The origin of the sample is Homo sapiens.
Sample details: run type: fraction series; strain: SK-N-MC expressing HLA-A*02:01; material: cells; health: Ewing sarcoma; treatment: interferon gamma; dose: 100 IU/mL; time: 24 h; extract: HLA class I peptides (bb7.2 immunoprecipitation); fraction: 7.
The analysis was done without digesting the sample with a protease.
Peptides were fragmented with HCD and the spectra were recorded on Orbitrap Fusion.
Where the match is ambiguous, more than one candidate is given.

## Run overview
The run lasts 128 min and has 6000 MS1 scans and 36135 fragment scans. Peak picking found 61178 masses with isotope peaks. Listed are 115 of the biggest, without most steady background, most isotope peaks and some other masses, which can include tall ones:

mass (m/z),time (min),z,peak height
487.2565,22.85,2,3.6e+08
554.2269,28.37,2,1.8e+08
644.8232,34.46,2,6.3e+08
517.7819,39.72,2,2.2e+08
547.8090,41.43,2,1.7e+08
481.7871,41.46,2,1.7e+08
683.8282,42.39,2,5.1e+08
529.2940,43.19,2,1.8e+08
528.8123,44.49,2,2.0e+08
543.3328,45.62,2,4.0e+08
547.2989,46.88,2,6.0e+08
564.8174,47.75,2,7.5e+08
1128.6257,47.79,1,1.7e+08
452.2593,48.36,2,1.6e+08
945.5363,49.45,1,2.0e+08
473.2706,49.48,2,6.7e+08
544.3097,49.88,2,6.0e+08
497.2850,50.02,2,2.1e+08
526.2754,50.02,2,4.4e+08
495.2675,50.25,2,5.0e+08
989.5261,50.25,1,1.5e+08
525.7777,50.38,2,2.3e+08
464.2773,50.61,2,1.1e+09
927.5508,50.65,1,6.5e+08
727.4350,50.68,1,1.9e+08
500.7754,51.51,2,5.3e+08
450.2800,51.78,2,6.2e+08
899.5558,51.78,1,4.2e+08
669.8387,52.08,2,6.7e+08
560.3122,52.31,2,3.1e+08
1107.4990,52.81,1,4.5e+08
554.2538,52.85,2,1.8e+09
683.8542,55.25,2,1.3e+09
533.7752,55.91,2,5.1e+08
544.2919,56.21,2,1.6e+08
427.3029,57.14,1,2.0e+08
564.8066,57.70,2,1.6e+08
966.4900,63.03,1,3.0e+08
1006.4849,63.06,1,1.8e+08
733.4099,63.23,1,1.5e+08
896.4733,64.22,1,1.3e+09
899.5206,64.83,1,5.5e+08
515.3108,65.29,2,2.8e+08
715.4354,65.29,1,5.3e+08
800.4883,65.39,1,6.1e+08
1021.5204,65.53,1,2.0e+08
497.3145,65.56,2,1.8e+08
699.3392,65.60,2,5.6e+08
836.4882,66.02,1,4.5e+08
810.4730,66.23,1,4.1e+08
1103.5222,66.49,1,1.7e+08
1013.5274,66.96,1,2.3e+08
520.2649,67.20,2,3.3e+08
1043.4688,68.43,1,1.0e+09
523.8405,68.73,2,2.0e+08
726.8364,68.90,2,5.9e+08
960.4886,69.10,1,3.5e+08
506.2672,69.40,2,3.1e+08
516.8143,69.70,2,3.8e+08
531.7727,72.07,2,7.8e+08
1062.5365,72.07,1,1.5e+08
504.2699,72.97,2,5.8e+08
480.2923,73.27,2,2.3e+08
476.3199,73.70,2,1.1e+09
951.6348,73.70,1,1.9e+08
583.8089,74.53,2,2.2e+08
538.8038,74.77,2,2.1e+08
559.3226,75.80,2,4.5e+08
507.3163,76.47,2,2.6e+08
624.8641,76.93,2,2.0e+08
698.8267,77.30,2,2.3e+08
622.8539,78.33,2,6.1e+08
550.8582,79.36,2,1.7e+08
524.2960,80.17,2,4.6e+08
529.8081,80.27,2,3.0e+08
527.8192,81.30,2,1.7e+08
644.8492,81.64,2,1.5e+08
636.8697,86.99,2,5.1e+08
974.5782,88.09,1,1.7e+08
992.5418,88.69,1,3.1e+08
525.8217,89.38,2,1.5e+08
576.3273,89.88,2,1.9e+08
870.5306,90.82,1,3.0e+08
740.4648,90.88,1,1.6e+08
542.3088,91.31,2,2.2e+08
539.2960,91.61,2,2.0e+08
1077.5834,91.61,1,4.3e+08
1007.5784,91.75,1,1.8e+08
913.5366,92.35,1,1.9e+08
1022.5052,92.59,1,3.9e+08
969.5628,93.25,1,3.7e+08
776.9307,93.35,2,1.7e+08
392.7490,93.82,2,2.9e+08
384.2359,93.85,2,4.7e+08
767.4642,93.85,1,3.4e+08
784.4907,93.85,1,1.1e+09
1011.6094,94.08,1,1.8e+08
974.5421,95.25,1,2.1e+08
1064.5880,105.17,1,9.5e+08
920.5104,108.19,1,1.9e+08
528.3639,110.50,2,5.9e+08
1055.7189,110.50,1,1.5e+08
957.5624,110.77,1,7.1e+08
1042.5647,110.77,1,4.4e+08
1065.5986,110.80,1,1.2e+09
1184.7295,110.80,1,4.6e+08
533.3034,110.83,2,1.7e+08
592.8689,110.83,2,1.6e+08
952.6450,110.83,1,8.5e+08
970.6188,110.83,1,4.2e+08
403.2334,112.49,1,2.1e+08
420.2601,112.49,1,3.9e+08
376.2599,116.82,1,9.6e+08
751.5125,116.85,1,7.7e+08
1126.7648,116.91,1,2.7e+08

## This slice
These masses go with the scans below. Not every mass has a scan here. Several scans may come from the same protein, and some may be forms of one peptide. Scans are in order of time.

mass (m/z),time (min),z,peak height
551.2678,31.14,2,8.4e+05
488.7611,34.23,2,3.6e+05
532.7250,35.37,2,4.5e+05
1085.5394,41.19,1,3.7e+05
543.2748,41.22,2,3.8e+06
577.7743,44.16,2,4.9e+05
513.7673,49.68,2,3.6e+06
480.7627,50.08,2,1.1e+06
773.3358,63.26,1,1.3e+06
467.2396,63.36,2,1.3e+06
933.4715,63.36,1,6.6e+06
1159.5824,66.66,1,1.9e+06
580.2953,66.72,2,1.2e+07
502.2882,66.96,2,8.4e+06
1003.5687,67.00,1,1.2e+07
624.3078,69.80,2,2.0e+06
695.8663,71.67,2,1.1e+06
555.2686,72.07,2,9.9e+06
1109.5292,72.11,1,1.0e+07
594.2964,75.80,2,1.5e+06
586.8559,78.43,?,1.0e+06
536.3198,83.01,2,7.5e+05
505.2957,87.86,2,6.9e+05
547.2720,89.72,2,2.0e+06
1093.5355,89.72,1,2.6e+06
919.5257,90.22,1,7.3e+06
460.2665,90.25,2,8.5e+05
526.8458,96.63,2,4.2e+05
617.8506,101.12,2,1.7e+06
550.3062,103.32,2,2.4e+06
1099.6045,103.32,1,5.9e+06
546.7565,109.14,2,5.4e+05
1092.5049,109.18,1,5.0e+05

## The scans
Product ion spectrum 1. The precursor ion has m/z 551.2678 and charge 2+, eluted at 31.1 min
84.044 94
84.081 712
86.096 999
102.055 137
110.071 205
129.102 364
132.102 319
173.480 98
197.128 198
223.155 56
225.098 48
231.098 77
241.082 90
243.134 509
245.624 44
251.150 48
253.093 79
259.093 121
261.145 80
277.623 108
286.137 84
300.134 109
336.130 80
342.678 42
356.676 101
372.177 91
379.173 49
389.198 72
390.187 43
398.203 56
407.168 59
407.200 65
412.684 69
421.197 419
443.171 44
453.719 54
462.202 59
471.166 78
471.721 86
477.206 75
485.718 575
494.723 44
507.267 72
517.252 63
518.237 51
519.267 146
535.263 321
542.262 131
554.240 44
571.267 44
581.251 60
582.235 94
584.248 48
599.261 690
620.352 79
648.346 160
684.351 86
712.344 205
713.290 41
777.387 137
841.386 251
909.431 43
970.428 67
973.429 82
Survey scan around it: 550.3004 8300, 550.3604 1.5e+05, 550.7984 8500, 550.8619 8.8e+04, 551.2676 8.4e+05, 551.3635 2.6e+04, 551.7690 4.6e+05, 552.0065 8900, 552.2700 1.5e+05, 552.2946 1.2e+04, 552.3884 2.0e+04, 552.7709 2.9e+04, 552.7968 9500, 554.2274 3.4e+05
Peak identities: 132.102 is y1 +L | 261.145 is y2 +E | 390.187 is y3 +E | 973.429 is y8 | 462.202 is b4 | 599.261 is b5 +H | 300.134 is b5++ | 712.344 is b6 +I | 356.676 is b6++ | 841.386 is b7 +E | 421.197 is b7++ | 970.428 is b8 +E | 485.718 is b8++ | 243.134 is y2-H2O | 372.177 is y3-H2O | 909.431 is y8-CH4SO | 398.203 is b4-CH4SO | 535.263 is b5-CH4SO | 581.251 is b5-H2O | 582.235 is b5-NH3 | 648.346 is b6-CH4SO | 777.387 is b7-CH4SO | 412.684 is b7-NH3++ | 477.206 is b8-NH3++ | 571.267 is a5 | 684.351 is a6 | 519.267 is p-CH4SO++ | 542.262 is p-H2O++ | 223.155 is HI-CO internal | 225.098 is DH-CO internal | 231.098 is EE-CO internal | 241.082 is EE-H2O internal | 251.150 is HI internal | 253.093 is DH internal | 259.093 is EE internal | 471.166 is AM(ox)DH internal | 84.044 is immonium E-H2O | 84.081 is immonium K-NH3 | 86.096 is immonium L/I | 102.055 is immonium E | 110.071 is immonium H
Call: KAM(ox)DHIEEL
Estimated probability: 99%
From: Vacuolar protein sorting-associated protein 8 homolog (VPS8, Q8N3P4)

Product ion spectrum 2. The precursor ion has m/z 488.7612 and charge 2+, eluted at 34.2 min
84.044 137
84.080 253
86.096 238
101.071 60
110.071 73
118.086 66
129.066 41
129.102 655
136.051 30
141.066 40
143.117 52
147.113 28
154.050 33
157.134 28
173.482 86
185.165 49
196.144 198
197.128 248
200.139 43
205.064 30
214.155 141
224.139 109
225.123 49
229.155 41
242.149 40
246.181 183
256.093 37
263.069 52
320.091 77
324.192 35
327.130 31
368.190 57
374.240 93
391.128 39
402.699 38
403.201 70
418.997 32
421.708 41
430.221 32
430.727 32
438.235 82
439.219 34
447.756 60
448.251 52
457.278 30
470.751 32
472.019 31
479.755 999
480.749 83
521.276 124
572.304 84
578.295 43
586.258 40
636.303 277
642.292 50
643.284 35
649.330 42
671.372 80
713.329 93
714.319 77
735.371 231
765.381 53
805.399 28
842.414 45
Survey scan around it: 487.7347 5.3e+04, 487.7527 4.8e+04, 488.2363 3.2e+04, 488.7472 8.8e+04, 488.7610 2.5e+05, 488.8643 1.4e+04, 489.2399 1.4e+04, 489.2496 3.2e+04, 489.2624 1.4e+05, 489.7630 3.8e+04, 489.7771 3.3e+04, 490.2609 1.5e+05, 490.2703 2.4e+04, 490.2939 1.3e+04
Peak identities: 118.086 is y1 +V | 246.181 is y2 +K | 374.240 is y4 +GA | 521.276 is y5 +M(ox) | 636.303 is y6 +D | 735.371 is y7 +V | 368.190 is y7++ | 242.149 is b2 +QL | 430.221 is b8++ | 229.155 is y2-NH3 | 457.278 is y5-CH4SO | 572.304 is y6-CH4SO | 671.372 is y7-CH4SO | 224.139 is b2-H2O | 225.123 is b2-NH3 | 324.192 is b3-NH3 | 438.235 is b4-H2O | 439.219 is b4-NH3 | 586.258 is b5-NH3 | 642.292 is b6-H2O | 713.329 is b7-H2O | 714.319 is b7-NH3 | 842.414 is b8-NH3 | 421.708 is b8-NH3++ | 101.071 is a1 | 214.155 is a2 | 479.755 is p-H2O++ | 129.066 is GA internal | 200.139 is AK internal | 205.064 is M(ox)G internal | 263.069 is DM(ox) internal | 320.091 is DM(ox)G internal | 391.128 is DM(ox)GA internal | 84.044 is immonium Q-NH3 | 84.080 is immonium K-NH3 | 86.096 is immonium L/I | 430.727 is b8++ isotope
Call: QLVDM(ox)GAKV
Estimated probability: 99%
From: Microcephalin (MCPH1, Q8NEM0)

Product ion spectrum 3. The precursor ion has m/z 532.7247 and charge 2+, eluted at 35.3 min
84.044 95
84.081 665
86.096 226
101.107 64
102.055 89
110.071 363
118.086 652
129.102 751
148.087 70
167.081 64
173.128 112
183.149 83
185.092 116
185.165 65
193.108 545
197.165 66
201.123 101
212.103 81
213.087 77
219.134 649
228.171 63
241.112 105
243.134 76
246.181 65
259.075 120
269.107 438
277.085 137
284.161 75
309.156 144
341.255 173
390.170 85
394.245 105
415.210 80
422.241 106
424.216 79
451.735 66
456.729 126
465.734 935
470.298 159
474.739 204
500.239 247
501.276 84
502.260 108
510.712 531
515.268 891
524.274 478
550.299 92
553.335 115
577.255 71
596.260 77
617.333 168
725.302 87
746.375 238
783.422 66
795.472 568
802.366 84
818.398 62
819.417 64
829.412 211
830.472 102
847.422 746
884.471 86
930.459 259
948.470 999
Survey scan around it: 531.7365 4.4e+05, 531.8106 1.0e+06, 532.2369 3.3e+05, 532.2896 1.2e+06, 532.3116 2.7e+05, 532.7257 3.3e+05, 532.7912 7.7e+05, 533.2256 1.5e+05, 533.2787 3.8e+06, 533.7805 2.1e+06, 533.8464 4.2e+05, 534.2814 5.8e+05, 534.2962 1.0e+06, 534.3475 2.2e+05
Peak identities: none
Call: no reliable match
Part of the spectrum fits: KVLEM(ox)ETTV (2+), giving 118.086 is y1 | 219.134 is y2 | 228.171 is b2 | 341.255 is b3 | 470.298 is b4 | 596.260 is y5 | 617.333 is b5 | 725.302 is y6 | 746.375 is b6 | 847.422 is b7 | 948.470 is b8

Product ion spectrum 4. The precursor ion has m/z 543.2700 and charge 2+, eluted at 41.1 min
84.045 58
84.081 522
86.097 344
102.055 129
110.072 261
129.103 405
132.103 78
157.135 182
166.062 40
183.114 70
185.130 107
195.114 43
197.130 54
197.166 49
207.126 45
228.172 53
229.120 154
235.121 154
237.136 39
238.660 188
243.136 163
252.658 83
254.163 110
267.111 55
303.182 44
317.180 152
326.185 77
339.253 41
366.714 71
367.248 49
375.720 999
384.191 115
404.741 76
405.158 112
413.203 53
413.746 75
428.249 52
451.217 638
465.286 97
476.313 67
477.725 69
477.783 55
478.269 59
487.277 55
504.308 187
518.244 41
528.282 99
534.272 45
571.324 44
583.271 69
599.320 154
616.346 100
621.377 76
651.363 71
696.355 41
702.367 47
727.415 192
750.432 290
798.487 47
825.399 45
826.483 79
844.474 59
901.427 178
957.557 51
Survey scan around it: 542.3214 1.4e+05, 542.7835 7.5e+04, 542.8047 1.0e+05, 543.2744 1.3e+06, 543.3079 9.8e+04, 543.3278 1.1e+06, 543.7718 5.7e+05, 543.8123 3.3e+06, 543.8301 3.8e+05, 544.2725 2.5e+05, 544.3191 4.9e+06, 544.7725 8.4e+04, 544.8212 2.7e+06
Relative to scan 1, the neutral mass is about 16.00 Da lighter. Recurring here: scan 1's y1. Moved by the same mass, divided by the ion's charge: that scan's b5 to 583.271, b6 to 696.355, b7 to 825.399, b7++ to 413.203, b8++ to 477.725.
Peak identities: 132.103 is y1 +L | 583.271 is b5 | 696.355 is b6 +I | 825.399 is b7 +E | 413.203 is b7++ | 477.725 is b8++ +E | 243.136 is y2-H2O | 183.114 is b2-NH3 | 534.272 is p-H2O++ | 84.045 is immonium E-H2O | 84.081 is immonium K-NH3 | 86.097 is immonium L/I | 102.055 is immonium E | 110.072 is immonium H
Call: KAMDHIEEL
Estimated probability: 98%
From: Vacuolar protein sorting-associated protein 8 homolog (VPS8, Q8N3P4)
Probable second peptide in the scan: KLIEHPHVL (2+), giving 465.286 is y4 | 621.377 is b5 | 844.474 is y7 | 957.557 is y8

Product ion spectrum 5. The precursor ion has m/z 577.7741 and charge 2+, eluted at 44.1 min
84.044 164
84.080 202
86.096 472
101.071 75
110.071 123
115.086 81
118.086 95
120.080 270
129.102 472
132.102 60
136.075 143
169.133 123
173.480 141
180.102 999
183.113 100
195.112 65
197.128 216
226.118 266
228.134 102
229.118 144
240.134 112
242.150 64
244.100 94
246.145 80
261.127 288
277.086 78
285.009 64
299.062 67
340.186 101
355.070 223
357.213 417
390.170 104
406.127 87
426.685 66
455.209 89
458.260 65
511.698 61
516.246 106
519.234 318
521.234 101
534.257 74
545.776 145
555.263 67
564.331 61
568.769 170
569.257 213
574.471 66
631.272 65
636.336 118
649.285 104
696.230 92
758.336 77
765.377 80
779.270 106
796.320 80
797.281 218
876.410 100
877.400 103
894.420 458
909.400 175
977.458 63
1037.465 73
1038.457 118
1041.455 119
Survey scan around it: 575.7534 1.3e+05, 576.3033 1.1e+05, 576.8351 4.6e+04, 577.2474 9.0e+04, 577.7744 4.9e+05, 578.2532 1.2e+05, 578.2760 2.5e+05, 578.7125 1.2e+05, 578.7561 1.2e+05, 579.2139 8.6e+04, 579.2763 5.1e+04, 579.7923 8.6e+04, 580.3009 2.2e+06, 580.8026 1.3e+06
Peak identities: 118.086 is y1 +V | 246.145 is y2 +Q | 636.336 is y5 +KFD | 765.377 is y6 +E | 894.420 is y7 +E | 1041.455 is y8 +M(ox) | 521.234 is y8++ | 261.127 is b2 +LM(ox) | 390.170 is b3 +E | 909.400 is b7 | 455.209 is b7++ | 1037.465 is b8 +Q | 519.234 is b8++ | 228.134 is y2-H2O | 229.118 is y2-NH3 | 876.410 is y7-H2O | 877.400 is y7-NH3 | 977.458 is y8-CH4SO | 197.128 is b2-CH4SO | 545.776 is p-CH4SO++ | 568.769 is p-H2O++ | 569.257 is p-NH3++ | 406.127 is M(ox)EE internal | 534.257 is EEKF internal | 84.044 is immonium E-H2O | 84.080 is immonium K-NH3 | 86.096 is immonium L/I | 101.071 is immonium Q | 120.080 is immonium F
Call: LM(ox)EEKFDQV
Estimated probability: 99%
From: Serine/threonine-protein kinase mTOR (MTOR, P42345)

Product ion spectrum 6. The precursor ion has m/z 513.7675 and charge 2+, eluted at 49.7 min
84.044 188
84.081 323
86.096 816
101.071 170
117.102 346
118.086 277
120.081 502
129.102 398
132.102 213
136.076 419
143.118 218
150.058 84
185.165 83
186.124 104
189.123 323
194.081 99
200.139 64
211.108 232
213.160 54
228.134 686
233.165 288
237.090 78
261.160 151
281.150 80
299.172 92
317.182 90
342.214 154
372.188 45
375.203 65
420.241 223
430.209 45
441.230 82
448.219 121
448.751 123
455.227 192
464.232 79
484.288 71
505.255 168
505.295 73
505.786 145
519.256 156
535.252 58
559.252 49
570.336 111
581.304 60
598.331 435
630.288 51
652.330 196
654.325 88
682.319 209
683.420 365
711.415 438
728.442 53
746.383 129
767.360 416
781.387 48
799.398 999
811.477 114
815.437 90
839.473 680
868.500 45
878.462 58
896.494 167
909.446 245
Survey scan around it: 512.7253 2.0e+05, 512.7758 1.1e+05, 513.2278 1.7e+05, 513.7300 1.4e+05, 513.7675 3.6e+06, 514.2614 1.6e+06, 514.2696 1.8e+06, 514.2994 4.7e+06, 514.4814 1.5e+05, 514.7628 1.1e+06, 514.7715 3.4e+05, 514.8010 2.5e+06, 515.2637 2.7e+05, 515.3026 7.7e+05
Peak identities: 118.086 is y1 +V | 281.150 is y2 +Y | 652.330 is y6 | 799.398 is y7 +F | 464.232 is y8++ +Q | 228.134 is b2 +VQ | 375.203 is b3 +F | 746.383 is b7 | 909.446 is b8 +Y | 455.227 is b8++ | 781.387 is y7-H2O | 211.108 is b2-NH3 | 200.139 is a2 | 505.255 is p-NH3++ | 372.188 is GKDA internal | 448.219 is FGKD internal | 84.044 is immonium Q-NH3 | 84.081 is immonium K-NH3 | 101.071 is immonium Q | 120.081 is immonium F | 136.076 is immonium Y
Call: VQFGKDAYV
Estimated probability: 90%
From: MICOS complex subunit MIC27 (APOOL, Q6UXV4)
Probable second peptide in the scan: VLRDNIQGI (2+), giving 132.102 is y1 | 189.123 is y2 | 213.160 is b2 | 317.182 is y3 | 484.288 is b4 | 598.331 is b5 | 711.415 is b6 | 815.437 is y7 | 839.473 is b7 | 896.494 is b8

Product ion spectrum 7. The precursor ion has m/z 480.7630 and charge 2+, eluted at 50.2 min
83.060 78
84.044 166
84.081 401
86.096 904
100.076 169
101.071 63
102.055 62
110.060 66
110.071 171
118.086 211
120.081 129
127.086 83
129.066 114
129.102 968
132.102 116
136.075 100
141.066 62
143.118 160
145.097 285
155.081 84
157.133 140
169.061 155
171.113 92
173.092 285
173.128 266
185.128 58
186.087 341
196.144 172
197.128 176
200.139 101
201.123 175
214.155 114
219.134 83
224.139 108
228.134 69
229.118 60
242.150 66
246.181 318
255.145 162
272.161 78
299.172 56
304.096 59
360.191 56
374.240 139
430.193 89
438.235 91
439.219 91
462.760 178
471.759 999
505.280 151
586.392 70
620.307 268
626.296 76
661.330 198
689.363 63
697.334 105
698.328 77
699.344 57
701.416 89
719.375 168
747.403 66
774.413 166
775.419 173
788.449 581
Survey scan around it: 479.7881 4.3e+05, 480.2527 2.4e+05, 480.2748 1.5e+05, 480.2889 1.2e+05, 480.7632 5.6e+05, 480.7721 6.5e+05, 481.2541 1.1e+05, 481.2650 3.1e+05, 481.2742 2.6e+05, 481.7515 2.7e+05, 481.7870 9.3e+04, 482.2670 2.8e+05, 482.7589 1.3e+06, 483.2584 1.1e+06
Compared with scan 2, the neutral mass is about 16.00 Da lighter. Recurring here: that scan's b2, y1, y2 and y4. Shifted by that mass, divided by the ion's charge: that scan's y5 to 505.280, y6 to 620.307, y7 to 719.375, y7++ to 360.191.
Peak identities: 118.086 is y1 +V | 246.181 is y2 +K | 374.240 is y4 +GA | 505.280 is y5 +M | 620.307 is y6 +D | 719.375 is y7 +V | 360.191 is y7++ | 242.150 is b2 +QL | 100.076 is y1-H2O | 224.139 is b2-H2O | 438.235 is b4-H2O | 439.219 is b4-NH3 | 626.296 is b6-H2O | 697.334 is b7-H2O | 101.071 is a1 | 214.155 is a2 | 471.759 is p-H2O++ | 304.096 is DMG internal | 84.044 is immonium Q-NH3 | 84.081 is immonium K-NH3 | 86.096 is immonium L/I
Call: QLVDMGAKV
Estimated probability: 99%
From: Microcephalin (MCPH1, Q8NEM0)

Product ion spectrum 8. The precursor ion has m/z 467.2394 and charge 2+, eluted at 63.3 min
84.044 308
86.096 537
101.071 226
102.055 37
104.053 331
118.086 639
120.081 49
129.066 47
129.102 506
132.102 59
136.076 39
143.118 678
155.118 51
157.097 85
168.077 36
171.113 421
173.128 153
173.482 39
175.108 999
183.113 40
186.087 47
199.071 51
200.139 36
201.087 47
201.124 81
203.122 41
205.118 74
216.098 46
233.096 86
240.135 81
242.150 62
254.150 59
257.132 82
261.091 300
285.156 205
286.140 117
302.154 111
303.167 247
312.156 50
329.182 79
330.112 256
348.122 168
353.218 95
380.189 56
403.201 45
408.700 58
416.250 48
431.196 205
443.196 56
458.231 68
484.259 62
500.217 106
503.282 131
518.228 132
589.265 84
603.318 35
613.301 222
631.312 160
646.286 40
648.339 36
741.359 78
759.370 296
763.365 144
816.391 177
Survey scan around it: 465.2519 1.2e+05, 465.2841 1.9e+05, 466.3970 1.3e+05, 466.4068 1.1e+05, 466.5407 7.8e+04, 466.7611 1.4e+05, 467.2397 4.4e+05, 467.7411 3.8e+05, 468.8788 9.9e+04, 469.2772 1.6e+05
Peak identities: 118.086 is y1 +V | 175.108 is y2 +G | 303.167 is y3 +Q | 416.250 is y4 +I | 503.282 is y5 +S | 763.365 is y7 +ME | 171.113 is b2 +AV | 302.154 is b3 +M | 431.196 is b4 +E | 518.228 is b5 +S | 631.312 is b6 +I | 759.370 is b7 +Q | 816.391 is b8 +G | 157.097 is y2-H2O | 285.156 is y3-H2O | 286.140 is y3-NH3 | 500.217 is b5-H2O | 613.301 is b6-H2O | 741.359 is b7-H2O | 143.118 is a2 | 403.201 is a4 | 603.318 is a6 | 458.231 is p-H2O++ | 173.128 is SI-CO internal | 183.113 is SI-H2O internal | 186.087 is QG internal | 201.124 is SI internal | 233.096 is ME-CO internal | 242.150 is IQ internal | 261.091 is ME internal | 329.182 is SIQ internal | 330.112 is MES-H2O internal | 348.122 is MES internal | 84.044 is immonium E-H2O | 86.096 is immonium L/I | 101.071 is immonium Q | 102.055 is immonium E | 104.053 is immonium M
Call: AVMESIQGV
Estimated probability: 99%
From: Ubiquitin carboxyl-terminal hydrolase 28 (USP28, Q96RU2)

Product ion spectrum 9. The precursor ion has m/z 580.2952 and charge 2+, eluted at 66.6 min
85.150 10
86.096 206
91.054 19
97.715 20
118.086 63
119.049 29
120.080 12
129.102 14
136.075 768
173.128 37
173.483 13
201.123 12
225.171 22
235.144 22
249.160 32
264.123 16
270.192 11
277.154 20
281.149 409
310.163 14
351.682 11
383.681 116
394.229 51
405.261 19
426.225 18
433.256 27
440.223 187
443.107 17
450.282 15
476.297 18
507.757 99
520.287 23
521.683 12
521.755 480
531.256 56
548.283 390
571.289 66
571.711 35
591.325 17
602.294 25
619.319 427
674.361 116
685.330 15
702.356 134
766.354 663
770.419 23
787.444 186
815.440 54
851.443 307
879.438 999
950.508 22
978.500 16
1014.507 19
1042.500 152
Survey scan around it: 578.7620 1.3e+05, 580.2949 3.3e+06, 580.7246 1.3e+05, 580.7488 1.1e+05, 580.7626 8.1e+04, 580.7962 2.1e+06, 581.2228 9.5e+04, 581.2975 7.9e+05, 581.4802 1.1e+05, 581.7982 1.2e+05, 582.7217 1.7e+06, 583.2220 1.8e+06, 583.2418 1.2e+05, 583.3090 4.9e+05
Peak identities: 118.086 is y1 +V | 281.149 is y2 +Y | 394.229 is y3 +I | 270.192 is b2 +RL | 433.256 is b3 +Y | 548.283 is b4 +D | 619.319 is b5 +A | 310.163 is b5++ | 766.354 is b6 +M(ox) | 383.681 is b6++ | 879.438 is b7 +I | 440.223 is b7++ | 1042.500 is b8 +Y | 521.755 is b8++ | 531.256 is b4-NH3 | 602.294 is b5-NH3 | 702.356 is b6-CH4SO | 815.440 is b7-CH4SO | 978.500 is b8-CH4SO | 405.261 is a3 | 520.287 is a4 | 591.325 is a5 | 851.443 is a7 | 1014.507 is a8 | 571.289 is p-H2O++ | 249.160 is LY-CO internal | 277.154 is LY internal | 86.096 is immonium L/I | 136.075 is immonium Y
Call: RLYDAM(ox)IYV
Estimated probability: 99%
From: Vacuolar protein sorting-associated protein 8 homolog (VPS8, Q8N3P4)

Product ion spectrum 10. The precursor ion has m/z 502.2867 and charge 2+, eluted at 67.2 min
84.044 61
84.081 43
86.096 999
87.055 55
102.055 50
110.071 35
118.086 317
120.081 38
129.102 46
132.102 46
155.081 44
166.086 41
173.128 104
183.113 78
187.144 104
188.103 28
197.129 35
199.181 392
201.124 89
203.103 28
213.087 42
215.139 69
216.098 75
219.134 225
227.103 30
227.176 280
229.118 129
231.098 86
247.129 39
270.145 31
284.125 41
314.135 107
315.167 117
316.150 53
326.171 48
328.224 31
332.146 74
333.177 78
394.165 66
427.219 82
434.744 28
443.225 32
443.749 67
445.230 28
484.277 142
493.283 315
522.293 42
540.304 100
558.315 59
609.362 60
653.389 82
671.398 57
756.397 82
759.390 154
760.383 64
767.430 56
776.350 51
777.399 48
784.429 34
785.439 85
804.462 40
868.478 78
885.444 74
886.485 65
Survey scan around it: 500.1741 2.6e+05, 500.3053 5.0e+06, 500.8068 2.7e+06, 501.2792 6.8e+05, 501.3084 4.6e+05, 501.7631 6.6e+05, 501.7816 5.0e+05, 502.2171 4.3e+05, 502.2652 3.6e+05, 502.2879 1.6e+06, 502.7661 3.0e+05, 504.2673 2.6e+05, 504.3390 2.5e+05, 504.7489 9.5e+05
Peak identities: 118.086 is y1 +V | 219.134 is y2 +T | 333.177 is y3 +N | 777.399 is y7 | 227.176 is b2 +IL | 328.224 is b3 +T | 558.315 is b5 +ET | 671.398 is b6 +I | 785.439 is b7 +N | 886.485 is b8 +T | 201.124 is y2-H2O | 315.167 is y3-H2O | 316.150 is y3-NH3 | 759.390 is y7-H2O | 540.304 is b5-H2O | 653.389 is b6-H2O | 767.430 is b7-H2O | 868.478 is b8-H2O | 199.181 is a2 | 493.283 is p-H2O++ | 187.144 is LT-CO internal | 188.103 is NT-CO internal | 197.129 is LT-H2O internal | 203.103 is TE-CO internal | 213.087 is TE-H2O internal | 215.139 is LT internal | 216.098 is NT internal | 231.098 is TE internal | 314.135 is TET-H2O internal | 332.146 is TET internal | 445.230 is LTET internal | 84.044 is immonium E-H2O | 86.096 is immonium L/I | 87.055 is immonium N | 102.055 is immonium E
Call: ILTETINTV
Estimated probability: 99%
From: General vesicular transport factor p115 (USO1, O60763)

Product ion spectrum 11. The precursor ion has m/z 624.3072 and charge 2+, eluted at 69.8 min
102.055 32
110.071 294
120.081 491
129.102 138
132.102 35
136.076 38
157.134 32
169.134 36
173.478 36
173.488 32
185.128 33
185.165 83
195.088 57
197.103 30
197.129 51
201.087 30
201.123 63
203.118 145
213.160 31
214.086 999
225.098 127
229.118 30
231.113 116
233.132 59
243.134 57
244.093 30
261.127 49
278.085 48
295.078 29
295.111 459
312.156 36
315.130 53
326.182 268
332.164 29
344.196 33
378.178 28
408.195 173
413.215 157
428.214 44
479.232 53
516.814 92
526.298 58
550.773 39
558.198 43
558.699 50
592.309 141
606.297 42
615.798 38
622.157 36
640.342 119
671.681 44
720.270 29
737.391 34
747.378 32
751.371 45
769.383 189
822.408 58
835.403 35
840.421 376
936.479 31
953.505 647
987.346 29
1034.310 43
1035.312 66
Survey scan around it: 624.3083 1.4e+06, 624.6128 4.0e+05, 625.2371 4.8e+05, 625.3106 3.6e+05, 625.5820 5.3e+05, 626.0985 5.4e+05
Peak identities: 132.102 is y1 +L | 326.182 is y3 +HG | 413.215 is y4 +S | 526.298 is y5 +I | 640.342 is y6 +N | 769.383 is y7 +E | 840.421 is y8 +A | 953.505 is y9 +L | 550.773 is y10++ +M(ox) | 295.111 is b2 +FM(ox) | 408.195 is b3 +L | 479.232 is b4 +A | 835.403 is b7 +ENI | 751.371 is y7-H2O | 822.408 is y8-H2O | 936.479 is y9-NH3 | 231.113 is b2-CH4SO | 344.196 is b3-CH4SO | 592.309 is p-CH4SO++ | 615.798 is p-NH3++ | 157.134 is LA-CO internal | 185.128 is LA internal | 195.088 is HG internal | 197.103 is SH-CO internal | 201.087 is AE internal | 201.123 is IS internal | 225.098 is SH internal | 233.132 is M(ox)L-CO internal | 244.093 is EN internal | 261.127 is M(ox)L internal | 315.130 is AEN internal | 332.164 is M(ox)LA internal | 428.214 is LAEN internal | 102.055 is immonium E | 110.071 is immonium H | 120.081 is immonium F
Call: FM(ox)LAENISHGL
Estimated probability: 99%
From: AMP deaminase 2 (AMPD2, Q01433)

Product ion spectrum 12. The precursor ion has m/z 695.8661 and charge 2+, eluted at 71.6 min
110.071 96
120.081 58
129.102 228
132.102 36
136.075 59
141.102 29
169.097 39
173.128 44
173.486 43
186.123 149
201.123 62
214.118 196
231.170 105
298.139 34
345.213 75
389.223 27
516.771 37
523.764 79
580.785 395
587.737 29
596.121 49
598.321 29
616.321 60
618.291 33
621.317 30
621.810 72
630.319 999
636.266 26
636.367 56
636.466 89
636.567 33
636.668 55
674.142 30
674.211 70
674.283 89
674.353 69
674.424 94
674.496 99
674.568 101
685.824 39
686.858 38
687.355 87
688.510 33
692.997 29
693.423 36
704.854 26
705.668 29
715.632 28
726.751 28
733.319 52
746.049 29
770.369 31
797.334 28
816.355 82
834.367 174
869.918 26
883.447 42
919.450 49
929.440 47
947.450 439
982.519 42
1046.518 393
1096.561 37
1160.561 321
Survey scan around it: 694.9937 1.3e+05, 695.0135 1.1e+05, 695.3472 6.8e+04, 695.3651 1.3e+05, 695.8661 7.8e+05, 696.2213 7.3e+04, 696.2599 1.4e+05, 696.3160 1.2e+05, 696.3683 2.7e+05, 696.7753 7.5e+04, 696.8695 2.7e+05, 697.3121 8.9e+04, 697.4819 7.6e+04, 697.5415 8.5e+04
Peak identities: 132.102 is y1 +L | 231.170 is y2 +V | 345.213 is y3 +N | 389.223 is b3 +KLM(ox) | 618.291 is b5 +ND | 733.319 is b6 +D | 834.367 is b7 +T | 947.450 is b8 +L | 1046.518 is b9 +V | 523.764 is b9++ | 1160.561 is b10 +N | 580.785 is b10++ | 630.319 is b11++ +V | 770.369 is b7-CH4SO | 816.355 is b7-H2O | 883.447 is b8-CH4SO | 929.440 is b8-H2O | 982.519 is b9-CH4SO | 1096.561 is b10-CH4SO | 621.317 is b11-H2O++ | 621.810 is b11-NH3++ | 919.450 is a8 | 686.858 is p-H2O++ | 687.355 is p-NH3++ | 186.123 is VN-CO internal | 214.118 is VN internal
Call: KLM(ox)NDDTLVNVL
Estimated probability: 99%
From: FAST kinase domain-containing protein 1, mitochondrial (FASTKD1, Q53R41)

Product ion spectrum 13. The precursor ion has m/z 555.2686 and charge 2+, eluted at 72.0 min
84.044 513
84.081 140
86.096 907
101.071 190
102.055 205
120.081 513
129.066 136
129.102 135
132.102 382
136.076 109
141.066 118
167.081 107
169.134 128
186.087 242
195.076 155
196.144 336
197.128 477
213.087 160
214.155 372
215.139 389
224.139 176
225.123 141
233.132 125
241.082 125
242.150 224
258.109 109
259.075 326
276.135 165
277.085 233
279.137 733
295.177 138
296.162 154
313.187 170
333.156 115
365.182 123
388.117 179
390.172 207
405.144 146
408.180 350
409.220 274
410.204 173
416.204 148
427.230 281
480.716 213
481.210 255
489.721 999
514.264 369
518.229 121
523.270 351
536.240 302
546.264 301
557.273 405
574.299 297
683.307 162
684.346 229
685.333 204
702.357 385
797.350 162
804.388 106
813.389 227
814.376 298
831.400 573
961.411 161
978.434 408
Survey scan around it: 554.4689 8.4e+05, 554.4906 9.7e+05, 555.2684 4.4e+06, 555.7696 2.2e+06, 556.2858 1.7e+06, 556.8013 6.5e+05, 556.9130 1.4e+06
Peak identities: 132.102 is y1 +L | 279.137 is y2 +M(ox) | 408.180 is y3 +E | 536.240 is y4 +Q | 683.307 is y5 +F | 797.350 is y6 +N | 242.150 is b2 +QL | 313.187 is b3 +A | 427.230 is b4 +N | 574.299 is b5 +F | 702.357 is b6 +Q | 831.400 is b7 +E | 978.434 is b8 +M(ox) | 215.139 is y2-CH4SO | 390.172 is y3-H2O | 518.229 is y4-H2O | 804.388 is y7-CH4SO | 224.139 is b2-H2O | 225.123 is b2-NH3 | 295.177 is b3-H2O | 296.162 is b3-NH3 | 409.220 is b4-H2O | 410.204 is b4-NH3 | 557.273 is b5-NH3 | 684.346 is b6-H2O | 685.333 is b6-NH3 | 813.389 is b7-H2O | 814.376 is b7-NH3 | 961.411 is b8-NH3 | 101.071 is a1 | 214.155 is a2 | 523.270 is p-CH4SO++ | 546.264 is p-H2O++ | 186.087 is AN internal | 258.109 is QE internal | 259.075 is EM(ox)-H2O internal | 276.135 is FQ internal | 277.085 is EM(ox) internal | 333.156 is ANF internal | 405.144 is QEM(ox) internal | 84.044 is immonium E-H2O | 86.096 is immonium L/I | 102.055 is immonium E | 120.081 is immonium F
Call: QLANFQEM(ox)L
Estimated probability: 99%
From: AMP deaminase 2 (AMPD2, Q01433)

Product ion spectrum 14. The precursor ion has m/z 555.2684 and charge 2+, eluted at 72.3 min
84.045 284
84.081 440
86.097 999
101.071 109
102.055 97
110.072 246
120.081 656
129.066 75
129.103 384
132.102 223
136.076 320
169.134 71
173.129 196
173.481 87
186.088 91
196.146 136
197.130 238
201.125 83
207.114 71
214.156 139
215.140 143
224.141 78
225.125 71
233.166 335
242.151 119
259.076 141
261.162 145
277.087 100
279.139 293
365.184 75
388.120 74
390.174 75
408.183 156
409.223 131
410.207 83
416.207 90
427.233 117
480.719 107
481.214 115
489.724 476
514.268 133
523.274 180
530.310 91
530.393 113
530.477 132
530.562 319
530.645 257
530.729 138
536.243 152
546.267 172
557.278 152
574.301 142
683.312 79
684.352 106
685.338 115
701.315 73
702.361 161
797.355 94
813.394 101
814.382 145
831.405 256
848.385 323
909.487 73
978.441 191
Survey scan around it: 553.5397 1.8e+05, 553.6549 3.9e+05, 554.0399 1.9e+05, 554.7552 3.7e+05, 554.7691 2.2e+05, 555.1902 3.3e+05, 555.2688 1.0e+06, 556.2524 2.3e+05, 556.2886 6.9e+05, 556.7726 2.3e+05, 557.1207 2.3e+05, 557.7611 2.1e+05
Same precursor as scan 13 and at about the same time. Recurring here: that scan's b7, b8, y1, y2, y3, y4, y5 and y6.
Peak identities: 132.102 is y1 +L | 279.139 is y2 +M(ox) | 408.183 is y3 +E | 536.243 is y4 +Q | 683.312 is y5 +F | 797.355 is y6 +N | 242.151 is b2 +QL | 427.233 is b4 +AN | 574.301 is b5 +F | 702.361 is b6 +Q | 831.405 is b7 +E | 978.441 is b8 +M(ox) | 215.140 is y2-CH4SO | 390.174 is y3-H2O | 224.141 is b2-H2O | 225.125 is b2-NH3 | 409.223 is b4-H2O | 410.207 is b4-NH3 | 557.278 is b5-NH3 | 684.352 is b6-H2O | 685.338 is b6-NH3 | 813.394 is b7-H2O | 814.382 is b7-NH3 | 101.071 is a1 | 214.156 is a2 | 523.274 is p-CH4SO++ | 546.267 is p-H2O++ | 186.088 is AN internal | 259.076 is EM(ox)-H2O internal | 277.087 is EM(ox) internal | 84.045 is immonium E-H2O | 86.097 is immonium L/I | 102.055 is immonium E | 120.081 is immonium F
Call: QLANFQEM(ox)L
Estimated probability: 99%
From: AMP deaminase 2 (AMPD2, Q01433)

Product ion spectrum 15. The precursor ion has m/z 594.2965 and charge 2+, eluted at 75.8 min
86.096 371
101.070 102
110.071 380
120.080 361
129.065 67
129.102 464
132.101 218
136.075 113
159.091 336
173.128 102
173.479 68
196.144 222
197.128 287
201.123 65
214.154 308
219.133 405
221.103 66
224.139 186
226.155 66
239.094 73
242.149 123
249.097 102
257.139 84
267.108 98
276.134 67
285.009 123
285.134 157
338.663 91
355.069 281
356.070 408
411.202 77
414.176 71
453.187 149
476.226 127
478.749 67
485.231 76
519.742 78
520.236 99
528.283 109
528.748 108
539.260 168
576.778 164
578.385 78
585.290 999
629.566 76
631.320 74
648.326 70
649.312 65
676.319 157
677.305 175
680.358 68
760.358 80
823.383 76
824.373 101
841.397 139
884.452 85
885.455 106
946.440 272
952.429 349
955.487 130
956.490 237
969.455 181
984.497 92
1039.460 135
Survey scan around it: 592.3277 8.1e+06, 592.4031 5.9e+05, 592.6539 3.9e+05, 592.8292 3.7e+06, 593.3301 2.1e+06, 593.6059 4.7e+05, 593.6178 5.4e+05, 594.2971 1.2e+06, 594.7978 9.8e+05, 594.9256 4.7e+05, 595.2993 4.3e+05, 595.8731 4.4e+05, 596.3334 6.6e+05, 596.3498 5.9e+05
Peak identities: 132.101 is y1 +L | 219.133 is y2 +S | 631.320 is y5 +HFQ | 760.358 is y6 +E | 946.440 is y7 +W | 242.149 is b2 +QL | 841.397 is b6 | 969.455 is b7 +Q | 485.231 is b7++ | 528.748 is b8++ +S | 201.123 is y2-H2O | 224.139 is b2-H2O | 411.202 is b3-NH3 | 539.260 is b4-H2O | 676.319 is b5-H2O | 677.305 is b5-NH3 | 338.663 is b5-H2O++ | 823.383 is b6-H2O | 824.373 is b6-NH3 | 952.429 is b7-NH3 | 476.226 is b7-H2O++ | 1039.460 is b8-NH3 | 519.742 is b8-H2O++ | 520.236 is b8-NH3++ | 101.070 is a1 | 214.154 is a2 | 585.290 is p-H2O++ | 249.097 is EH-H2O internal | 257.139 is HF-CO internal | 267.108 is EH internal | 276.134 is FQ internal | 285.134 is HF internal | 414.176 is EHF internal | 453.187 is WEH internal | 86.096 is immonium L/I | 110.071 is immonium H | 120.080 is immonium F | 159.091 is immonium W
Call: QLWEHFQSL
Estimated probability: 99%
From: BLOC-3 complex member HPS1 (HPS1, Q92902)

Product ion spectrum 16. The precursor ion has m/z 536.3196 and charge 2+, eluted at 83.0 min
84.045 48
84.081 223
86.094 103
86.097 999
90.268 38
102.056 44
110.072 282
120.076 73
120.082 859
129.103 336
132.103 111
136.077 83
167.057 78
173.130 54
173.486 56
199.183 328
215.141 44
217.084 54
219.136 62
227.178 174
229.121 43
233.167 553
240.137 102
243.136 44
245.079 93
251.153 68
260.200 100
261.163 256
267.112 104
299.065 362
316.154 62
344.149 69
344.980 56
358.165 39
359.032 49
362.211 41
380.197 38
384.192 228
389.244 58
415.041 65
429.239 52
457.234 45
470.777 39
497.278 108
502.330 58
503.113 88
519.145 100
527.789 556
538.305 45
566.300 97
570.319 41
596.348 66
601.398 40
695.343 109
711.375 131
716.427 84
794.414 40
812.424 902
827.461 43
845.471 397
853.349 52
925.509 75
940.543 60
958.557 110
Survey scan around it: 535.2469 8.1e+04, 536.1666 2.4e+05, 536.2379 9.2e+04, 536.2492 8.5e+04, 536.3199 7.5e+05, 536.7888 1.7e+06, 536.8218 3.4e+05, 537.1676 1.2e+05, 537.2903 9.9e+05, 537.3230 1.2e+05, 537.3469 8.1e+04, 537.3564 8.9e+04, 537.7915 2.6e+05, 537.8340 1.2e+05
Peak identities: 132.103 is y1 +I | 260.200 is y2 +K | 389.244 is y3 +E | 502.330 is y4 +I | 601.398 is y5 +V | 716.427 is y6 +D | 845.471 is y7 +E | 958.557 is y8 +L | 227.178 is b2 +LL | 570.319 is b5 +EDV | 940.543 is b8 +IEK | 470.777 is b8++ | 827.461 is y7-H2O | 199.183 is a2 | 344.149 is EDV internal | 358.165 is LED internal | 457.234 is LEDV internal | 84.045 is immonium E-H2O | 84.081 is immonium K-NH3 | 86.097 is immonium L/I | 102.056 is immonium E
Call: LLEDVIEKI
Estimated probability: 98%
From: ATP-dependent DNA/RNA helicase DHX36 (DHX36, Q9H2U1)
Probable second peptide in the scan: FLTDVLHEV (2+), giving 261.163 is b2 | 362.211 is b3 | 384.192 is y3 | 497.278 is y4 | 596.348 is y5 | 711.375 is y6 | 812.424 is y7 | 925.509 is y8

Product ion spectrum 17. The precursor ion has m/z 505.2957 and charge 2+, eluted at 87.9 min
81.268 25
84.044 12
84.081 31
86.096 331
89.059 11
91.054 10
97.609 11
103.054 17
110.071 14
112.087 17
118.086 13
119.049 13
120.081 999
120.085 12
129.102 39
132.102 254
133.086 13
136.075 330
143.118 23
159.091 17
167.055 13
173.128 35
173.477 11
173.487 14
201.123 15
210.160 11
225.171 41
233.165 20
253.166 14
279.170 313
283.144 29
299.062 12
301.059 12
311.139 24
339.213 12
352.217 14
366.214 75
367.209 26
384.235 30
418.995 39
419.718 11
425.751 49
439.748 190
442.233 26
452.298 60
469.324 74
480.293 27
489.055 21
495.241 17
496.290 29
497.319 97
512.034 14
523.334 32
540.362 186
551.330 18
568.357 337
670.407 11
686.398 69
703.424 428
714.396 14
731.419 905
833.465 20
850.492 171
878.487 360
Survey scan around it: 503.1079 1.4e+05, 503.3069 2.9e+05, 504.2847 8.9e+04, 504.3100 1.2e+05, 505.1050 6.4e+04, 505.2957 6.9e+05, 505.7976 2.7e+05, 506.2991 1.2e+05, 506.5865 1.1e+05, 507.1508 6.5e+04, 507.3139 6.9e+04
Peak identities: 132.102 is y1 +L | 279.170 is y2 +F | 442.233 is y3 +Y | 384.235 is b4 | 497.319 is b5 +I | 568.357 is b6 +A | 731.419 is b7 +Y | 366.214 is b7++ | 878.487 is b8 +F | 439.748 is b8++ | 253.166 is b2-NH3 | 367.209 is b4-NH3 | 480.293 is b5-NH3 | 551.330 is b6-NH3 | 714.396 is b7-NH3 | 469.324 is a5 | 540.362 is a6 | 703.424 is a7 | 850.492 is a8 | 496.290 is p-H2O++ | 283.144 is YF-CO internal | 311.139 is YF internal | 86.096 is immonium L/I | 112.087 is immonium R-NH3 | 120.081 is immonium F | 136.075 is immonium Y
Call: RLGGIAYFL
Estimated probability: 99%
From: ATP-dependent DNA/RNA helicase DHX36 (DHX36, Q9H2U1)

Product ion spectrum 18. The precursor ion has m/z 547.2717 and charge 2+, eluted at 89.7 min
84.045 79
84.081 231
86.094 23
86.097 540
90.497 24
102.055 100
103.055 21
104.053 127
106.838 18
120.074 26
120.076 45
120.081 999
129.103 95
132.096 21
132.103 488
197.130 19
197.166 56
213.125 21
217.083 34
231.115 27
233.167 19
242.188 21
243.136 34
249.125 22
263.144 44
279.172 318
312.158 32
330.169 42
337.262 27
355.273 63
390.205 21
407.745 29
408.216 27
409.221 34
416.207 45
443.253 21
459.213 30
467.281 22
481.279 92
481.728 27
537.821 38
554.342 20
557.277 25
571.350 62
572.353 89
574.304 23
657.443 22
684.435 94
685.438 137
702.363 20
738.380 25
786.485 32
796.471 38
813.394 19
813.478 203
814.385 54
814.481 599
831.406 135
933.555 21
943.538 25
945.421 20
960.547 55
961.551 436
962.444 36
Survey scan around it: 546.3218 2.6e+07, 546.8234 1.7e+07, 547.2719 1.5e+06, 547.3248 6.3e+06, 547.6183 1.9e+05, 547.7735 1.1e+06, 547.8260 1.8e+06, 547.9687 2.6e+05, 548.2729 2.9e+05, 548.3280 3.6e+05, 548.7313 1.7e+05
Compared with scan 14, the neutral mass is about 15.99 Da lighter. Shared peaks include that scan's b5, b6, b7 and y1. Moved by the same mass: that scan's b8 to 962.444, y2 to 263.144.
Peak identities: 132.103 is y1 +L | 263.144 is y2 +M | 574.304 is b5 | 702.363 is b6 +Q | 831.406 is b7 +E | 962.444 is b8 +M | 409.221 is b4-H2O | 557.277 is b5-NH3 | 813.394 is b7-H2O | 814.385 is b7-NH3 | 945.421 is b8-NH3 | 84.045 is immonium E-H2O | 86.097 is immonium L/I | 102.055 is immonium E | 104.053 is immonium M | 120.081 is immonium F
Call: QLANFQEML
Estimated probability: 98%
From: AMP deaminase 2 (AMPD2, Q01433)
Probable second peptide in the scan: KLLSEIEFL (2+), giving 242.188 is b2 | 279.172 is y2 | 355.273 is b3 | 408.216 is y3 | 571.350 is b5 | 684.435 is b6 | 813.478 is b7 | 960.547 is b8

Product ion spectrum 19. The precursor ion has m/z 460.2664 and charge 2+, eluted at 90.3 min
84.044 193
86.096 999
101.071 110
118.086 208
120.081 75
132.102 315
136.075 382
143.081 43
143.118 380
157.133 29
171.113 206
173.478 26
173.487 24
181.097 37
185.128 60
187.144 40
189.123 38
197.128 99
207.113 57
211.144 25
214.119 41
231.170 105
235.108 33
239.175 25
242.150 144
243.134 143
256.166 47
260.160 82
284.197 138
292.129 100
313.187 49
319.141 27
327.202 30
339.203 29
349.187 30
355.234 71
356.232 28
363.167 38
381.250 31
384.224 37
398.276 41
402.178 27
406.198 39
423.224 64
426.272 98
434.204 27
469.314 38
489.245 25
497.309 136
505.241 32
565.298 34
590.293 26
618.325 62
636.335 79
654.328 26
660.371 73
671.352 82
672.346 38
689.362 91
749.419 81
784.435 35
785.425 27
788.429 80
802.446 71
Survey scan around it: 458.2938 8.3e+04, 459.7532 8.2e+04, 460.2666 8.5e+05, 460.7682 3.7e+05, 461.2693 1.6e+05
Peak identities: 132.102 is y1 +L | 260.160 is y2 +Q | 423.224 is y3 +Y | 565.298 is y5 +AA | 636.335 is y6 +A | 749.419 is y7 +L | 171.113 is b2 +GL | 284.197 is b3 +L | 355.234 is b4 +A | 426.272 is b5 +A | 497.309 is b6 +A | 660.371 is b7 +Y | 788.429 is b8 +Q | 242.150 is y2-H2O | 243.134 is y2-NH3 | 406.198 is y3-NH3 | 143.118 is a2 | 398.276 is a5 | 469.314 is a6 | 143.081 is AA internal | 157.133 is LA-CO internal | 185.128 is LA internal | 207.113 is AY-CO internal | 214.119 is AAA internal | 235.108 is AY internal | 256.166 is LAA internal | 292.129 is YQ internal | 327.202 is LAAA internal | 363.167 is AYQ internal | 434.204 is AAYQ internal | 84.044 is immonium Q-NH3 | 86.096 is immonium L/I | 101.071 is immonium Q | 136.075 is immonium Y
Call: GLLAAAYQL
Estimated probability: 99%
From: Metalloreductase STEAP2 (STEAP2, Q8NFT2)

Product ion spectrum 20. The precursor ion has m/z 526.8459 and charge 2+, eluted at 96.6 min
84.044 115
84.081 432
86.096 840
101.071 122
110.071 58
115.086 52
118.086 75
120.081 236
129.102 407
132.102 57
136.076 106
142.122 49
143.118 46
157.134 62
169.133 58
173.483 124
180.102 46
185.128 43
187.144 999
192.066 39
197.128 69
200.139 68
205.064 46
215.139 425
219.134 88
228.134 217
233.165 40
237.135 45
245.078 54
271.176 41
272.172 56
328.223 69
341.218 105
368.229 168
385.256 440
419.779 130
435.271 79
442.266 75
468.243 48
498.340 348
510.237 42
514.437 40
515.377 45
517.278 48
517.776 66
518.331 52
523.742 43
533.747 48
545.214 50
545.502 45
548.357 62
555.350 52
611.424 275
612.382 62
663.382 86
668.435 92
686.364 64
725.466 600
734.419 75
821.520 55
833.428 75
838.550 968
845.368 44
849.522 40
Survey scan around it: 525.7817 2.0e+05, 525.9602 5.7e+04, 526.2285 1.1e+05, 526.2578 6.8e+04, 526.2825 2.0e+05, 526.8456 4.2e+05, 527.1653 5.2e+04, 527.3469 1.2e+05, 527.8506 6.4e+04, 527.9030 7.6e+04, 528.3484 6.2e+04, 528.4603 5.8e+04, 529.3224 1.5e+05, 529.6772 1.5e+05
Peak identities: 132.102 is y1 +L | 385.256 is y3 +PR | 498.340 is y4 +L | 611.424 is y5 +L | 725.466 is y6 +N | 838.550 is y7 +L | 419.779 is y7++ | 215.139 is b2 +TI | 328.223 is b3 +L | 442.266 is b4 +N | 555.350 is b5 +L | 668.435 is b6 +L | 271.176 is y2-NH3 | 368.229 is y3-NH3 | 821.520 is y7-NH3 | 197.128 is b2-H2O | 187.144 is a2 | 518.331 is p-NH3++ | 200.139 is LN-CO internal | 228.134 is LN internal | 341.218 is ILN internal | 86.096 is immonium L/I
Call: TILNLLPRL
Estimated probability: 99%
From: Serine/threonine-protein kinase mTOR (MTOR, P42345)

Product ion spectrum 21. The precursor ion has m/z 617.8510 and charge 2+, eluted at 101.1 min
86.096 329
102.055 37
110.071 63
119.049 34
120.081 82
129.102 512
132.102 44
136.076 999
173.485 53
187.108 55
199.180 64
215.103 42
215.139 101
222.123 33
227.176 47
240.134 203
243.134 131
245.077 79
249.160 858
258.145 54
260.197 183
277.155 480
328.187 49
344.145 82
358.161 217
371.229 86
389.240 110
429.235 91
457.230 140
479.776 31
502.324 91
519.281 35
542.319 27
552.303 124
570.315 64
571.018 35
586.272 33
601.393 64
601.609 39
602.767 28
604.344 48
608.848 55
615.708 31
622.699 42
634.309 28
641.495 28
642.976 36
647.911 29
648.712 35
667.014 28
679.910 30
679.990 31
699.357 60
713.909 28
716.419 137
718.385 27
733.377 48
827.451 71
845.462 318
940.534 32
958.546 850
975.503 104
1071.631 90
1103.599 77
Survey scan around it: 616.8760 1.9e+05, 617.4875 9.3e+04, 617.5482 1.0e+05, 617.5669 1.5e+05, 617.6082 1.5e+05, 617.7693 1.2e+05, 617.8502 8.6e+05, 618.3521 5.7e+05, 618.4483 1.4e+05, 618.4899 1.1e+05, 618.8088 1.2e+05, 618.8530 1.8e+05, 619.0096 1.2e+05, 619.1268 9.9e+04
Compared with scan 16, the neutral mass is about 163.06 Da heavier. Recurring here: scan 16's y1, y2, y3, y4, y5, y6, y7 and y8. Shifted by that mass, divided by the ion's charge: scan 16's b5 to 733.377 (b6 here), b8 to 1103.599 (b9 here), b8++ to 552.303 (b9++ here).
Peak identities: 132.102 is y1 +I | 260.197 is y2 +K | 389.240 is y3 +E | 502.324 is y4 +I | 601.393 is y5 +V | 716.419 is y6 +D | 845.462 is y7 +E | 958.546 is y8 +L | 479.776 is y8++ | 1071.631 is y9 +L | 277.155 is b2 +YL | 519.281 is b4 +LE | 634.309 is b5 +D | 733.377 is b6 +V | 975.503 is b8 +IE | 1103.599 is b9 +K | 552.303 is b9++ | 371.229 is y3-H2O | 827.451 is y7-H2O | 940.534 is y8-H2O | 249.160 is a2 | 608.848 is p-H2O++ | 187.108 is DV-CO internal | 199.180 is LL-CO internal | 215.103 is DV internal | 215.139 is LE-CO internal | 227.176 is LL internal | 240.134 is EK-H2O internal | 243.134 is LE internal | 245.077 is ED internal | 258.145 is EK internal | 328.187 is DVI internal | 344.145 is EDV internal | 358.161 is LED internal | 457.230 is LEDV internal | 86.096 is immonium L/I | 102.055 is immonium E | 136.076 is immonium Y
Call: YLLEDVIEKI
Estimated probability: 99%
From: ATP-dependent DNA/RNA helicase DHX36 (DHX36, Q9H2U1)

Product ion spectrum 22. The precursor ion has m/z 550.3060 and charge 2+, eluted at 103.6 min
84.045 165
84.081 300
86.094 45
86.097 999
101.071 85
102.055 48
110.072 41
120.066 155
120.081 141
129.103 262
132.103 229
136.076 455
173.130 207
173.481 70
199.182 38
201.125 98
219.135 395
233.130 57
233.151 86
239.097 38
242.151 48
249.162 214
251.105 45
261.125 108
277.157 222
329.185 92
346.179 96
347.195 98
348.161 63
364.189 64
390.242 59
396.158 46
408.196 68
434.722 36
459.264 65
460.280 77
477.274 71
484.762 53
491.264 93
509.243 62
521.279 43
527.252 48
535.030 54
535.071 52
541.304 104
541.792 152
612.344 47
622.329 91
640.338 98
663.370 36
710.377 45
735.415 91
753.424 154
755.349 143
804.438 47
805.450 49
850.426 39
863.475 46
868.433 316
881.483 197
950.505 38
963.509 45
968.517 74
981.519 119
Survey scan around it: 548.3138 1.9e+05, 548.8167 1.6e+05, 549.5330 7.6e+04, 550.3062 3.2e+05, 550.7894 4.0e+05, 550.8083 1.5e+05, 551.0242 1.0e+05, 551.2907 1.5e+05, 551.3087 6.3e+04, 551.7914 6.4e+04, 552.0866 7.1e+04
Peak identities: 132.103 is y1 +I | 219.135 is y2 +S | 347.195 is y3 +Q | 460.280 is y4 +I | 710.377 is y6 +SY | 277.157 is b2 +YL | 390.242 is b3 +L | 477.274 is b4 +S | 640.338 is b5 +Y | 753.424 is b6 +I | 881.483 is b7 +Q | 968.517 is b8 +S | 201.125 is y2-H2O | 329.185 is y3-H2O | 805.450 is y7-H2O | 459.264 is b4-H2O | 622.329 is b5-H2O | 735.415 is b6-H2O | 863.475 is b7-H2O | 950.505 is b8-H2O | 249.162 is a2 | 612.344 is a5 | 541.304 is p-H2O++ | 541.792 is p-NH3++ | 242.151 is IQ internal | 251.105 is SY internal | 346.179 is LSY-H2O internal | 364.189 is LSY internal | 84.045 is immonium Q-NH3 | 86.097 is immonium L/I | 101.071 is immonium Q | 136.076 is immonium Y
Call: YLLSYIQSI
Estimated probability: 99%
From: Condensin complex subunit 3 (NCAPG, Q9BPX3)
Probable second peptide in the scan: SLM(ox)PYFLLT (2+), giving 120.066 is y1 | 233.151 is y2 | 348.161 is b3 | 755.349 is b6 | 868.433 is b7 | 981.519 is b8

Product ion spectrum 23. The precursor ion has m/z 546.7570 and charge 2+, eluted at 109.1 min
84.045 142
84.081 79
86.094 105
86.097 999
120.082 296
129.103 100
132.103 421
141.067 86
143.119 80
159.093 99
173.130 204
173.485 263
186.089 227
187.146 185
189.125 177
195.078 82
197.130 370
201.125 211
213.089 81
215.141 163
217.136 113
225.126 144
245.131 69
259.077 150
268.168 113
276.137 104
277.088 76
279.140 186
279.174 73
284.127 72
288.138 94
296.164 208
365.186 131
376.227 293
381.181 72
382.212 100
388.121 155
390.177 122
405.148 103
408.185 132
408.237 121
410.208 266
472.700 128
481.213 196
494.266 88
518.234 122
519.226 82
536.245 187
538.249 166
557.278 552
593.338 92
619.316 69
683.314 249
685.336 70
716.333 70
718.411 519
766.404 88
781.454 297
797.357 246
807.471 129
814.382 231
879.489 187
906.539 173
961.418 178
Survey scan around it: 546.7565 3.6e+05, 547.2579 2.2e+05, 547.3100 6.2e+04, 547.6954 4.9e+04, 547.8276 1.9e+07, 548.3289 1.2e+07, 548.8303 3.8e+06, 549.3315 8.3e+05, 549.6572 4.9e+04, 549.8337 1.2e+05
Compared with scan 14, this peptide measures about 17.02 Da lighter. Shared peaks include that scan's y1, y2, y3, y4, y5 and y6. Shifted by that mass: scan 14's b2 to 225.126, b4 to 410.208, b5 to 557.278, b6 to 685.336, b7 to 814.382.
Peak identities: 132.103 is y1 +L | 279.140 is y2 +M(ox) | 408.185 is y3 +E | 536.245 is y4 +Q | 683.314 is y5 +F | 797.357 is y6 +N | 225.126 is b2 +(pyro)-QL | 296.164 is b3 +A | 410.208 is b4 +N | 557.278 is b5 +F | 685.336 is b6 +Q | 814.382 is b7 +E | 961.418 is b8 +M(ox) | 215.141 is y2-CH4SO | 390.177 is y3-H2O | 518.234 is y4-H2O | 619.316 is y5-CH4SO | 84.045 is a1 | 197.130 is a2 | 268.168 is a3 | 382.212 is a4 | 538.249 is p-NH3++ | 186.089 is AN internal | 259.077 is EM(ox)-H2O internal | 276.137 is FQ internal | 277.088 is EM(ox) internal | 405.148 is QEM(ox) internal | 519.226 is NFQE internal | 86.097 is immonium L/I | 120.082 is immonium F
Call: (pyro)-QLANFQEM(ox)L
Estimated probability: 99%
From: AMP deaminase 2 (AMPD2, Q01433)

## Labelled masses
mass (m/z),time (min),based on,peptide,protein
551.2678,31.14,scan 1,KAM(ox)DHIEEL,VPS8
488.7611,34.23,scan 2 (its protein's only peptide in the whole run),QLVDM(ox)GAKV,MCPH1 (rests on one peptide)
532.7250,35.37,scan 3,no label,-
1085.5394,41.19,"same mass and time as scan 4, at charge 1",KAMDHIEEL,VPS8
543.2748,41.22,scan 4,KAMDHIEEL,VPS8
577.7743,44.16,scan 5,LM(ox)EEKFDQV,MTOR
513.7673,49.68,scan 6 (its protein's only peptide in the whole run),VQFGKDAYV,APOOL (rests on one peptide)
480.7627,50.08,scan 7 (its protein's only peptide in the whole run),QLVDMGAKV,MCPH1 (rests on one peptide)
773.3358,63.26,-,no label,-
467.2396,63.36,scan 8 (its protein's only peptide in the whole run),AVMESIQGV,USP28 (rests on one peptide)
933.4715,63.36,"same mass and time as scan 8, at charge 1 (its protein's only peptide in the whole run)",AVMESIQGV,USP28 (rests on one peptide)
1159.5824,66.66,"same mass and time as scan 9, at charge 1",RLYDAM(ox)IYV,VPS8
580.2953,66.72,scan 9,RLYDAM(ox)IYV,VPS8
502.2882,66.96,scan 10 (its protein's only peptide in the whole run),ILTETINTV,USO1 (rests on one peptide)
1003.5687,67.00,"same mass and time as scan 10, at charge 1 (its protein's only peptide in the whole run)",ILTETINTV,USO1 (rests on one peptide)
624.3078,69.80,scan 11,FM(ox)LAENISHGL,AMPD2
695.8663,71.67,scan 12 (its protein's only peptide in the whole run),KLM(ox)NDDTLVNVL,FASTKD1 (rests on one peptide)
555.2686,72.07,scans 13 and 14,QLANFQEM(ox)L,AMPD2
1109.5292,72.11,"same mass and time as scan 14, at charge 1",QLANFQEM(ox)L,AMPD2
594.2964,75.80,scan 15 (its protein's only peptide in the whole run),QLWEHFQSL,HPS1 (rests on one peptide)
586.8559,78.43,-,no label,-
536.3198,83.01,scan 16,LLEDVIEKI,DHX36
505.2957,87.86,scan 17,RLGGIAYFL,DHX36
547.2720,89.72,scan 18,QLANFQEML,AMPD2
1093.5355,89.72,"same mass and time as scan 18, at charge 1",QLANFQEML,AMPD2
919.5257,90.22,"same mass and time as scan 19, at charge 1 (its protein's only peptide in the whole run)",GLLAAAYQL,STEAP2 (rests on one peptide)
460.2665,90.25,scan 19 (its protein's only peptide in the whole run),GLLAAAYQL,STEAP2 (rests on one peptide)
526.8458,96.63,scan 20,TILNLLPRL,MTOR
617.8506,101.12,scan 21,YLLEDVIEKI,DHX36
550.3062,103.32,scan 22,YLLSYIQSI,NCAPG
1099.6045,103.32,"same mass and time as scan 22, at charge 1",YLLSYIQSI,NCAPG
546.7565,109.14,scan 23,(pyro)-QLANFQEM(ox)L,AMPD2
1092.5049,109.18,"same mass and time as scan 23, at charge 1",(pyro)-QLANFQEM(ox)L,AMPD2

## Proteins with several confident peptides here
- Scans 1, 4 and 9: 2 peptides of Vacuolar protein sorting-associated protein 8 homolog (VPS8, Q8N3P4). These scans cover residues 677-685 and 960-968 of its 1428 residues.
- Scans 5 and 20: 2 peptides of Serine/threonine-protein kinase mTOR (MTOR, P42345). These scans cover residues 365-373 and 391-399 of its 2549 residues.
- Scans 11, 13, 14, 18 and 23: 2 peptides of AMP deaminase 2 (AMPD2, Q01433). These scans cover residues 532-540 and 647-657 of its 825 residues.
- Scans 16, 17 and 21: 3 peptides of ATP-dependent DNA/RNA helicase DHX36 (DHX36, Q9H2U1). These scans cover residues 396-405 and 647-655 of its 1008 residues.